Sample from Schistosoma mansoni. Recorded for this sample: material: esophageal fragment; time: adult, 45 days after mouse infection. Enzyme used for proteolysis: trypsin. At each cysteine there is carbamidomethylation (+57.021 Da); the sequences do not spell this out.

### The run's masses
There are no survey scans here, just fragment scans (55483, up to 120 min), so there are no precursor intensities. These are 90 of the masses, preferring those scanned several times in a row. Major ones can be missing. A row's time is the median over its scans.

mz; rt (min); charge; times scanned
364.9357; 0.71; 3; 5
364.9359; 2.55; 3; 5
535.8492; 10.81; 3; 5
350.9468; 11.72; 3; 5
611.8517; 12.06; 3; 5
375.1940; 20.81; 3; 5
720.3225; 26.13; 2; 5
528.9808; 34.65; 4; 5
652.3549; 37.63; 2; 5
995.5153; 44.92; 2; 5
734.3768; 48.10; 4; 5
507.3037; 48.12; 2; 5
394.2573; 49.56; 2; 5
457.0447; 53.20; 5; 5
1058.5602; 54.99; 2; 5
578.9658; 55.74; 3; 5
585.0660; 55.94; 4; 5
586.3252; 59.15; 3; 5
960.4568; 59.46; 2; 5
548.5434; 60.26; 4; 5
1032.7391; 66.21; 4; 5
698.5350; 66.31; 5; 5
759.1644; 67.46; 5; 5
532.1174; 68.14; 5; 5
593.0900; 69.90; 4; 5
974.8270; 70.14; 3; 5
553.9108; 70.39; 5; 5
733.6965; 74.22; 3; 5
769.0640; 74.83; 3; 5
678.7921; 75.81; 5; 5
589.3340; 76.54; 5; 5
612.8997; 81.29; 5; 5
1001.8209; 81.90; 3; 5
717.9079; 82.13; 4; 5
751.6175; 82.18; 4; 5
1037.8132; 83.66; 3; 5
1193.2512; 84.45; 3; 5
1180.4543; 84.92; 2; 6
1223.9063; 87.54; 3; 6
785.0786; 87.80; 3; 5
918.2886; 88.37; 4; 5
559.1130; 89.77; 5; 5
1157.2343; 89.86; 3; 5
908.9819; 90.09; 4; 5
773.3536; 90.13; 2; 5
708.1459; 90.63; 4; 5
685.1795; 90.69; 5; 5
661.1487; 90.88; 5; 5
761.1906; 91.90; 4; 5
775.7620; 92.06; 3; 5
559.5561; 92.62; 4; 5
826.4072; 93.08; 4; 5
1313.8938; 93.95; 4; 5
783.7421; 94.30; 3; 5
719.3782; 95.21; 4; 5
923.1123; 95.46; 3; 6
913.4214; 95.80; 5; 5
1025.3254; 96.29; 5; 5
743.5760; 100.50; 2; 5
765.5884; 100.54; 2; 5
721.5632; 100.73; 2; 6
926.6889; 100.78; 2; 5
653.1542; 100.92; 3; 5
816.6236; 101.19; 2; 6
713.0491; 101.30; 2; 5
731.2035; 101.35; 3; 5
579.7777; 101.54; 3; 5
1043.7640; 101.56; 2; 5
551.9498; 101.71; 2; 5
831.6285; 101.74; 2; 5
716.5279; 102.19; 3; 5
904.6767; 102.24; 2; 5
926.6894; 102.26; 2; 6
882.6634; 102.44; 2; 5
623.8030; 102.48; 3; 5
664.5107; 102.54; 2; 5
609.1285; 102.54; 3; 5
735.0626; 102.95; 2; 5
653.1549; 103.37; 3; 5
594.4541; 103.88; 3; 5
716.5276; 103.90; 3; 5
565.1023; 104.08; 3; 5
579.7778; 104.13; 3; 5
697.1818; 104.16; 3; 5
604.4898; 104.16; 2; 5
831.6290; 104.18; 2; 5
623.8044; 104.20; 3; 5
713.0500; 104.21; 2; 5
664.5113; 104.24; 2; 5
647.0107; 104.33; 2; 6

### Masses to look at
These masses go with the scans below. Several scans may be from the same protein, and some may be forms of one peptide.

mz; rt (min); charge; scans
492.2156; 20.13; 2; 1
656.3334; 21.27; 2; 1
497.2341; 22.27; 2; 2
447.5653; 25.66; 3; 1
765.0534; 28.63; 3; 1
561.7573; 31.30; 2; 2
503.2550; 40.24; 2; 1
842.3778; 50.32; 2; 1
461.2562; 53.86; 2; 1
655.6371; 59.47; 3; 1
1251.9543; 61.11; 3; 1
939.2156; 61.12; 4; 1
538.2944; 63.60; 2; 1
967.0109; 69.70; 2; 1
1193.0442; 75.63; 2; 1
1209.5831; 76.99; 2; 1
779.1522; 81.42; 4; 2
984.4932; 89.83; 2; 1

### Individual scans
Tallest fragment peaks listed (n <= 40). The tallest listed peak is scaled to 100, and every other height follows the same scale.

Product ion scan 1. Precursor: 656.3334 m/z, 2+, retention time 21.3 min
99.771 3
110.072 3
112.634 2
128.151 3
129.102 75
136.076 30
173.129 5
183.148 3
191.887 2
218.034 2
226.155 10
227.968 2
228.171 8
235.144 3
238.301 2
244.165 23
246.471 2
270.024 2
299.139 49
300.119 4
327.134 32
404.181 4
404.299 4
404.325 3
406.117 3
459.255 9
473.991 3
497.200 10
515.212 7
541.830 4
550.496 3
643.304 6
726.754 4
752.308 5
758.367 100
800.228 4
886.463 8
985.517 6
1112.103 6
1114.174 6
Fragment assignments: 244.165: y2, 459.255: y4, 758.367: y7, 886.463: y8, 327.134: b2, 129.102: y1-18, 226.155: y2-18, 643.304: y6-18, 299.139: a2, 228.171: int(VK), 300.119: int(PSD), 515.212: int(PSDSQ), 136.076: immonium Y
Possible sequences:
1) YYVKPSDSQPK, probability 99%
Protein: Putative centaurin alpha (A0A3Q0KKI3)

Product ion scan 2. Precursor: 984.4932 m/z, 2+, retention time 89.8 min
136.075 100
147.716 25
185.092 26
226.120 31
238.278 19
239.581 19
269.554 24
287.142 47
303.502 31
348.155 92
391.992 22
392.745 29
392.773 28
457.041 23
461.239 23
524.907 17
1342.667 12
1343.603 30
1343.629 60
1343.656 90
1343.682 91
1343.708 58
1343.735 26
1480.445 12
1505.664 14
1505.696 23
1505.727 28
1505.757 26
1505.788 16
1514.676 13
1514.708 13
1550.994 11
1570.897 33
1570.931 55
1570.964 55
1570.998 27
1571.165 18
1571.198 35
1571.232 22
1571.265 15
Fragment assignments: no ion series assigned
Possible sequences: no reliable match

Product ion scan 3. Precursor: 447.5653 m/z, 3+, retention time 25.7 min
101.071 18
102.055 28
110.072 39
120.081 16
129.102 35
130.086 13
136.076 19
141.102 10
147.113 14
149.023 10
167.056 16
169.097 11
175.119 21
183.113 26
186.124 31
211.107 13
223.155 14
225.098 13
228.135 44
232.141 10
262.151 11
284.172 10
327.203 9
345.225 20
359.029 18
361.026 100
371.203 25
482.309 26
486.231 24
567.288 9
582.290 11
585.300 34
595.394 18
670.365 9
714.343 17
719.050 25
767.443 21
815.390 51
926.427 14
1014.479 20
Fragment assignments: 147.113: y1, 284.172: y2, 371.203: y3, 486.231: y4, 585.300: y5, 714.343: y6, 815.390: y7, 1014.479: y9, 228.135: b2, 327.203: b3, 129.102: y1-18, 130.086: y1-17, 567.288: y5-18, 926.427: y8-17, 211.107: b2-17, 101.071: immonium Q, 102.055: immonium E, 110.072: immonium H
Possible sequences:
1) LNVAQTEVDSHK, probability 99%
Protein: Dynamin-associated protein, putative (A0A3Q0KML6)

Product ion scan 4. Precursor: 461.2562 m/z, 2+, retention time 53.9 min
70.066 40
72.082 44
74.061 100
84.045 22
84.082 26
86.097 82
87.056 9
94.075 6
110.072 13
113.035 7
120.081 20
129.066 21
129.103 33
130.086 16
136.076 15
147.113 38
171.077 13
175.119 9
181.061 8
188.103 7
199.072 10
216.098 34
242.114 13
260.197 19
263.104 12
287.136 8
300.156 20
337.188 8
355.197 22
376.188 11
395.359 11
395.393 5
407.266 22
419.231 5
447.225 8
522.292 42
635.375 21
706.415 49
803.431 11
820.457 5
Fragment assignments: 147.113: y1, 260.197: y2, 407.266: y3, 522.292: y4, 635.375: y5, 706.415: y6, 820.457: y7, 216.098: b2, 287.136: b3, 129.103: y1-18, 130.086: y1-17, 803.431: y7-17, 199.072: b2-17, 74.061: a1, 188.103: a2, 263.104: int(DF), 300.156: int(ALD), 376.188: int(LDF), 447.225: int(ALDF), 84.082: immonium K-17, 86.097: immonium L/I, 87.056: immonium N, 120.081: immonium F
Possible sequences:
1) TNALDFLK, probability 99%
Protein: Putative centaurin alpha (A0A3Q0KKI3)

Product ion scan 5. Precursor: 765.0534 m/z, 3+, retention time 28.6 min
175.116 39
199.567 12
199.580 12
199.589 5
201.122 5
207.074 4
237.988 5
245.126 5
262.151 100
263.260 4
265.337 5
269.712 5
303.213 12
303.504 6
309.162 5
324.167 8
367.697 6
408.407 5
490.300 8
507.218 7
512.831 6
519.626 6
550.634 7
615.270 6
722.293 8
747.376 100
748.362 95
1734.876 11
Fragment assignments: no ion series assigned
Possible sequences: no reliable match

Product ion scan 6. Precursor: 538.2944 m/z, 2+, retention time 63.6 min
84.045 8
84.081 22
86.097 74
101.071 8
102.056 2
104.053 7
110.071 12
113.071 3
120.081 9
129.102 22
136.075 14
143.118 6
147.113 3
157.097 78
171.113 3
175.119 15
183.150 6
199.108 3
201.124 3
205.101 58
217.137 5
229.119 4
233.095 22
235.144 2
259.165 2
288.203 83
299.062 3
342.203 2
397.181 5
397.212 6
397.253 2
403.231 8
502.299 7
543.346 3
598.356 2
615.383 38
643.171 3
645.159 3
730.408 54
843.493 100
Fragment assignments: 175.119: y1, 288.203: y2, 403.231: y3, 502.299: y4, 615.383: y5, 730.408: y6, 843.493: y7, 233.095: b2, 598.356: y5-17, 205.101: a2, 201.124: int(LD-28), 229.119: int(LD), 342.203: int(LDL), 86.097: immonium L/I, 104.053: immonium M
Possible sequences:
1) TMLDLVDLR, probability 99%
Protein: Dynamin-associated protein, putative (A0A3Q0KML6)

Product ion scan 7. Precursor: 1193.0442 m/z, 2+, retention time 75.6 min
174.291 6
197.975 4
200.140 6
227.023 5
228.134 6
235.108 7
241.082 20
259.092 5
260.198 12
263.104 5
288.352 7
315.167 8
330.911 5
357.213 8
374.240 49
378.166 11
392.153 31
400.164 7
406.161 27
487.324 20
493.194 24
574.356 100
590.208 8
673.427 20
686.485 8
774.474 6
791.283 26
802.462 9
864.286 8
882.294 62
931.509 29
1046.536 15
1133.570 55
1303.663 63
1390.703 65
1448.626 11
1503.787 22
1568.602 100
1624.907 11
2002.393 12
Fragment assignments: 260.198: y2, 374.240: y3, 487.324: y4, 574.356: y5, 673.427: y6, 802.462: y7, 931.509: y8, 1046.536: y9, 1133.570: y10, 1303.663: y12, 1390.703: y13, 1503.787: y14, 259.092: b2, 406.161: b3, 493.194: b4, 882.294: b7, 357.213: y3-17, 241.082: b2-18, 590.208: b5-18, 864.286: b7-18, 378.166: a3, 200.140: int(LN-28), 228.134: int(LN), 235.108: int(FS), 263.104: int(DF), 315.167: int(SLN)
Possible sequences:
1) (+42.01)-TDFSDNCLSGLSDEEVSLNLK, probability 99%
Protein: Adducin related protein (A0A5K4EIA9)

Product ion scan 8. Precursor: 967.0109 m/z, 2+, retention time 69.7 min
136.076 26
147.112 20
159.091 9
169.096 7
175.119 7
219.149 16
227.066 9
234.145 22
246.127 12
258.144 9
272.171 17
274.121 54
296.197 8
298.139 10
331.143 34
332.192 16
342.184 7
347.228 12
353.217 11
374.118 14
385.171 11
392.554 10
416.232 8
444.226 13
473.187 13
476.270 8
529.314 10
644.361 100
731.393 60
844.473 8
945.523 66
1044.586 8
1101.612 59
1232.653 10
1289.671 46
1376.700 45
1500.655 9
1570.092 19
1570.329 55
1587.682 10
Fragment assignments: 147.112: y1, 234.145: y2, 347.228: y3, 476.270: y4, 644.361: y6, 731.393: y7, 844.473: y8, 945.523: y9, 1044.586: y10, 1101.612: y11, 1232.653: y12, 1376.700: y14, 274.121: b2, 444.226: b4, 246.127: a2, 416.232: a4, 169.096: int(PA), 258.144: int(GLS), 298.139: int(PAE), 331.143: int(CLG), 385.171: int(SPAE)
Possible sequences:
1) LCLGLSGMGVTLSPAELSK, probability 99%
Protein: Putative centaurin alpha (A0A3Q0KKI3)

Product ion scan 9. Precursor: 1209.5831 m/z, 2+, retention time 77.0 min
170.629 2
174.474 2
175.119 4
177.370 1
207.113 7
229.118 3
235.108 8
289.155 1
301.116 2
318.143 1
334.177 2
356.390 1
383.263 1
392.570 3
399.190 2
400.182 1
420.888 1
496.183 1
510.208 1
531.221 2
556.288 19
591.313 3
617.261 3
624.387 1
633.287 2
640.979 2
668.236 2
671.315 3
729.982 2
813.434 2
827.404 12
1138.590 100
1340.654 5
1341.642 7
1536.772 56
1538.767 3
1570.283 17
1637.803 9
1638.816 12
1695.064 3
Fragment assignments: 175.119: y1, 556.288: y4, 671.315: y5, 827.404: y7, 1138.590: y10, 1340.654: y12, 1536.772: y14, 235.108: b2, 334.177: b3, 617.261: b6-17, 207.113: a2, 229.118: int(VE), 301.116: int(EGN), 399.190: int(PVSD), 400.182: int(VEGN)
Possible sequences:
1) SFVEGNFTPVSDPTIGVDFFSR, probability 90%
Protein: Rab-related GTP-binding protein (G4VK66)

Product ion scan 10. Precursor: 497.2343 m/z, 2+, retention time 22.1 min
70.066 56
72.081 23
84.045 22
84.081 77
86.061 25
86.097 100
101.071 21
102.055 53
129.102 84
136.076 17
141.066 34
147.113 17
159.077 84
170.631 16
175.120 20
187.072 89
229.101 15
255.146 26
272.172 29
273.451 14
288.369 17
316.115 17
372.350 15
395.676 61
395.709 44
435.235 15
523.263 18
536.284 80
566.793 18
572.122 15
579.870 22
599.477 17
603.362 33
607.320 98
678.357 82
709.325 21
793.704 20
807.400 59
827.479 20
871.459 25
Fragment assignments: 175.120: y1, 272.172: y2, 435.235: y3, 536.284: y4, 607.320: y5, 678.357: y6, 807.400: y7, 187.072: b2, 316.115: b3, 255.146: y2-17, 159.077: a2, 70.066: immonium P, 84.045: immonium E-18, 102.055: immonium E, 136.076: immonium Y
Possible sequences:
1) GEEAATYPR, probability 99%
Protein: Adducin related protein (A0A5K4EIA9)

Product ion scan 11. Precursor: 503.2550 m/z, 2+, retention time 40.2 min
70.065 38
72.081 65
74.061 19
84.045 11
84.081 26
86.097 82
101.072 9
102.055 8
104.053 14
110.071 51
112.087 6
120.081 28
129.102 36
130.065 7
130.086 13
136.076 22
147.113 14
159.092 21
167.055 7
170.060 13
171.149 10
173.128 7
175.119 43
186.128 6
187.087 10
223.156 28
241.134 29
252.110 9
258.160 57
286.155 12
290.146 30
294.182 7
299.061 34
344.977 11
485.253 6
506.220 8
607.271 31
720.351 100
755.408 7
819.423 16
Fragment assignments: 175.119: y1, 290.146: y2, 506.220: y4, 607.271: y5, 720.351: y6, 819.423: y7, 286.155: b2, 258.160: a2, 72.081: immonium V, 74.061: immonium T, 86.097: immonium L/I, 112.087: immonium R-17, 159.092: immonium W
Possible sequences:
1) WVITTDDR, probability 99%
Protein: Dynamin-associated protein, putative (A0A3Q0KML6)

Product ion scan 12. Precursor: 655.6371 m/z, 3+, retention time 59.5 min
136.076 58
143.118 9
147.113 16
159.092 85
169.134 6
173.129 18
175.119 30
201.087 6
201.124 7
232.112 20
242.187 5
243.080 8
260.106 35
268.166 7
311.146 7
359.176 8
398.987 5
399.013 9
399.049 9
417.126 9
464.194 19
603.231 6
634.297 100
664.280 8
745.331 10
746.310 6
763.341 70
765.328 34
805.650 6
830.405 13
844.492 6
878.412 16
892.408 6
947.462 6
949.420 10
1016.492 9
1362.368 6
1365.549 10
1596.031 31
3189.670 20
Fragment assignments: 175.119: y1, 464.194: y3, 634.297: y5, 763.341: y6, 949.420: y7, 1365.549: y10, 260.106: b2, 359.176: b3, 830.405: b7, 1016.492: b8, 745.331: y6-18, 746.310: y6-17, 232.112: a2, 242.187: int(IK), 159.092: immonium W
Possible sequences:
1) VCVIKDDWWEGICER, probability 99%
Protein: Dynamin-associated protein, putative (A0A3Q0KML6)

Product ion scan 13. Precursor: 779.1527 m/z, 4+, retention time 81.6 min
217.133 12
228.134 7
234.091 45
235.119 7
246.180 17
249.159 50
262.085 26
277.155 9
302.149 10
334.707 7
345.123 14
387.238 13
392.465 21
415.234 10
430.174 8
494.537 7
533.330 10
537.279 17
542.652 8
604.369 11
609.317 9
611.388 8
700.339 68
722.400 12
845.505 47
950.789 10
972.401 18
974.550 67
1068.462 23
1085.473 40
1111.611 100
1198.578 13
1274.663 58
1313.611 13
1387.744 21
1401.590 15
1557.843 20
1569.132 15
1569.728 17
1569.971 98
Fragment assignments: 246.180: y2, 533.330: y5, 604.369: y6, 845.505: y8, 974.550: y9, 1111.611: y10, 1274.663: y11, 1387.744: y12, 1557.843: y14, 262.085: b2, 972.401: b8, 1085.473: b9, 1198.578: b10, 345.123: b3-18, 1068.462: b9-17, 234.091: a2, 228.134: int(IN), 249.159: int(LY-28), 277.155: int(LY), 302.149: int(PFG), 415.234: int(PFGL), 430.174: int(YHE), 609.317: int(PNHFL), 722.400: int(PNHFLI)
Possible sequences:
1) CTTNPNHFLINPFGLLYHEIQASSLVK, probability 99%
Protein: Adducin related protein (A0A5K4EIA9)

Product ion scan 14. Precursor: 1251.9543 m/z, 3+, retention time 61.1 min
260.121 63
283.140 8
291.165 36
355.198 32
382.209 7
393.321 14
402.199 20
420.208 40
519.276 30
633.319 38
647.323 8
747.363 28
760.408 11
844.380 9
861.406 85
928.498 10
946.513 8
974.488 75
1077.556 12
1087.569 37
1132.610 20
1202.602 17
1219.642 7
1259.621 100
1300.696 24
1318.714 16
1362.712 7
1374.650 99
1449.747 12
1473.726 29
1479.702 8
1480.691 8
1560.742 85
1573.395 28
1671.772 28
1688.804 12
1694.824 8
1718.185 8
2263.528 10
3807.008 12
Fragment assignments: 291.165: y3, 420.208: y4, 519.276: y5, 633.319: y6, 747.363: y7, 861.406: y8, 974.488: y9, 1087.569: y10, 1202.602: y11, 1259.621: y12, 1374.650: y13, 1473.726: y14, 1560.742: y15, 1688.804: y16, 260.121: b3, 1132.610: b11, 1219.642: b12, 1318.714: b13, 1449.747: b14, 402.199: y4-18, 844.380: y8-17, 1671.772: y16-17, 355.198: b4-18, 1300.696: b13-18, 283.140: int(PAN), 382.209: int(PANV), 647.323: int(PANVQH)
Possible sequences:
1) SATLPANVQHLSVMSNSNTLQSVDGDLLNNNVEGSK, probability 99%
Protein: Adducin related protein (A0A5K4EIA9)

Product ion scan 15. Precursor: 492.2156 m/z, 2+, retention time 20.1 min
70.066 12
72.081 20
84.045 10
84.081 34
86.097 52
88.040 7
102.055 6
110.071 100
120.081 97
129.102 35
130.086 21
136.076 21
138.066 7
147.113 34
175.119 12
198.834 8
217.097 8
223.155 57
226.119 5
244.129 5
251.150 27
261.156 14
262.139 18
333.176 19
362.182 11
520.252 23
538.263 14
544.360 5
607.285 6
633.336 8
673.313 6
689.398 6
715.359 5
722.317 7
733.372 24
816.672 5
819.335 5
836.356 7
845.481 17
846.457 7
Fragment assignments: 147.113: y1, 261.156: y2, 520.252: y4, 607.285: y5, 722.317: y6, 836.356: y7, 129.102: y1-18, 130.086: y1-17, 244.129: y2-17, 819.335: y7-17, 72.081: immonium V, 84.081: immonium K-17, 88.040: immonium D, 120.081: immonium F
Possible sequences:
1) FNDSCVNK, probability 99%
Protein: Adducin related protein (A0A5K4EIA9)
Looks chimeric with: HIEGTIADK, charge 2, m/z 492.26; its peaks: 251.150: b2, 262.139: y2, 333.176: y3, 538.263: b5, 733.372: y7, 846.457: y8

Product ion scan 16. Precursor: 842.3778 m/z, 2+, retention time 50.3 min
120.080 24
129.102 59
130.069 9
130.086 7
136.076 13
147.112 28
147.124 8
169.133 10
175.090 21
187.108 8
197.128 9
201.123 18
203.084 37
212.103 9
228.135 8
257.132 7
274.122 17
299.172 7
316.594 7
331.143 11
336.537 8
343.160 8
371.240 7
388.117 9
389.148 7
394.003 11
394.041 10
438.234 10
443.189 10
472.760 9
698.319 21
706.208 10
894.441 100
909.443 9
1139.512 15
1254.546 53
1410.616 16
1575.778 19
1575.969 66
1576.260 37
Fragment assignments: 147.112: y1, 438.234: y3, 698.319: y5, 894.441: y7, 1139.512: y9, 1254.546: y10, 203.084: b2, 274.122: b3, 331.143: b4, 129.102: y1-18, 130.086: y1-17, 175.090: a2, 169.133: int(PV-28), 197.128: int(PV), 212.103: int(NP), 228.135: int(AGV), 299.172: int(AAGV), 343.160: int(AGVD), 389.148: int(MEQ), 136.076: immonium Y
Possible sequences:
1) MAAGVDMNPVMEQYK, probability 99%
Protein: Dynamin-associated protein, putative (A0A3Q0KML6)

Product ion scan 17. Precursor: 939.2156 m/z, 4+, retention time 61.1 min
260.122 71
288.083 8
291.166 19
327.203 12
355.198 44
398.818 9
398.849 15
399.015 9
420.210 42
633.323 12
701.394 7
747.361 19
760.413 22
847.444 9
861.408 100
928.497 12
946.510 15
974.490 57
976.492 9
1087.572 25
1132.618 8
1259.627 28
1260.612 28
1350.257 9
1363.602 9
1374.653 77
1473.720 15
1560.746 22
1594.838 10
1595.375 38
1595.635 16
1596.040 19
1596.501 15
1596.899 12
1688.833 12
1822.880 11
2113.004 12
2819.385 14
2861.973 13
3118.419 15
Same neutral mass as scan 14, in a different charge state and at about the same time. The peaks in common include scan 14's y8, y9, y10, y12, y13, y14, y15 and y16.
Fragment assignments: 291.166: y3, 420.210: y4, 633.323: y6, 747.361: y7, 861.408: y8, 974.490: y9, 1087.572: y10, 1259.627: y12, 1374.653: y13, 1473.720: y14, 1560.746: y15, 1688.833: y16, 260.122: b3, 1132.618: b11, 355.198: b4-18, 288.083: int(DGD)
Possible sequences:
1) SATLPANVQHLSVMSNSNTLQSVDGDLLNNNVEGSK, probability 90%
Protein: Adducin related protein (A0A5K4EIA9)

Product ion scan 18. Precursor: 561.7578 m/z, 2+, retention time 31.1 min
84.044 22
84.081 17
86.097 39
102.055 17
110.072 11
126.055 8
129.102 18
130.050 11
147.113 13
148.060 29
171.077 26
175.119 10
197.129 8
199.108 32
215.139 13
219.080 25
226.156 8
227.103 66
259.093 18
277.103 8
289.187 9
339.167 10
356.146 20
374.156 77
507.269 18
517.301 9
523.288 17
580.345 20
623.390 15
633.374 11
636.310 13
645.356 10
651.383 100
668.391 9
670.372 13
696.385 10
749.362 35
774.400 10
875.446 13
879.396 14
Fragment assignments: 147.113: y1, 289.187: y3, 517.301: y5, 645.356: y6, 774.400: y7, 875.446: y8, 129.102: y1-18, 219.080: a2, 84.044: immonium E-18, 84.081: immonium K-17, 102.055: immonium E
Possible sequences:
1) DMTEQVEAAK picked at isotope +1, probability 90%
Protein: Dynamin-associated protein, putative (A0A3Q0KML6)

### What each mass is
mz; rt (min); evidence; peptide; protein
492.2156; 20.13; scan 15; FNDSCVNK; Adducin related protein (A0A5K4EIA9)
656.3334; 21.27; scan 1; YYVKPSDSQPK; Putative centaurin alpha (A0A3Q0KKI3)
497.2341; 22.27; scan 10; GEEAATYPR; Adducin related protein (A0A5K4EIA9)
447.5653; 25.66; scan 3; LNVAQTEVDSHK; Dynamin-associated protein, putative (A0A3Q0KML6)
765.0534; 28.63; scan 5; not assigned; -
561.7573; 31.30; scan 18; DMTEQVEAAK picked at isotope +1; Dynamin-associated protein, putative (A0A3Q0KML6)
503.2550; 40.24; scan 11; WVITTDDR; Dynamin-associated protein, putative (A0A3Q0KML6)
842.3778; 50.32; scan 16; MAAGVDMNPVMEQYK; Dynamin-associated protein, putative (A0A3Q0KML6)
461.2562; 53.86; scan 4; TNALDFLK; Putative centaurin alpha (A0A3Q0KKI3)
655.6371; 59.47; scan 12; VCVIKDDWWEGICER; Dynamin-associated protein, putative (A0A3Q0KML6)
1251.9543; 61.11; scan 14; SATLPANVQHLSVMSNSNTLQSVDGDLLNNNVEGSK; Adducin related protein (A0A5K4EIA9)
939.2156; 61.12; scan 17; SATLPANVQHLSVMSNSNTLQSVDGDLLNNNVEGSK; Adducin related protein (A0A5K4EIA9)
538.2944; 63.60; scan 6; TMLDLVDLR; Dynamin-associated protein, putative (A0A3Q0KML6)
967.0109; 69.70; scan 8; LCLGLSGMGVTLSPAELSK; Putative centaurin alpha (A0A3Q0KKI3)
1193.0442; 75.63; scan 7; (+42.01)-TDFSDNCLSGLSDEEVSLNLK; Adducin related protein (A0A5K4EIA9)
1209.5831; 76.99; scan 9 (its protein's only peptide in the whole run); SFVEGNFTPVSDPTIGVDFFSR; Rab-related GTP-binding protein (G4VK66) (rests on one peptide)
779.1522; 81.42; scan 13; CTTNPNHFLINPFGLLYHEIQASSLVK; Adducin related protein (A0A5K4EIA9)
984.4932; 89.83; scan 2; not assigned; -

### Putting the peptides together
- Scans 1, 4 and 8: 3 peptides of Putative centaurin alpha (A0A3Q0KKI3). These scans cover residues 174-184, 247-265 and 392-399 of its 401 residues.
- Scans 3, 6, 11, 12, 16 and 18: 6 peptides of Dynamin-associated protein, putative (A0A3Q0KML6). These scans cover residues 7-14, 409-420, 439-448, 465-479, 530-538 and 836-850 of its 1697 residues.
- Scans 7, 10, 13, 14, 15 and 17: 5 peptides of Adducin related protein (A0A5K4EIA9). These scans cover residues 2-22, 84-92, 125-151 and 549-592 of its 615 residues.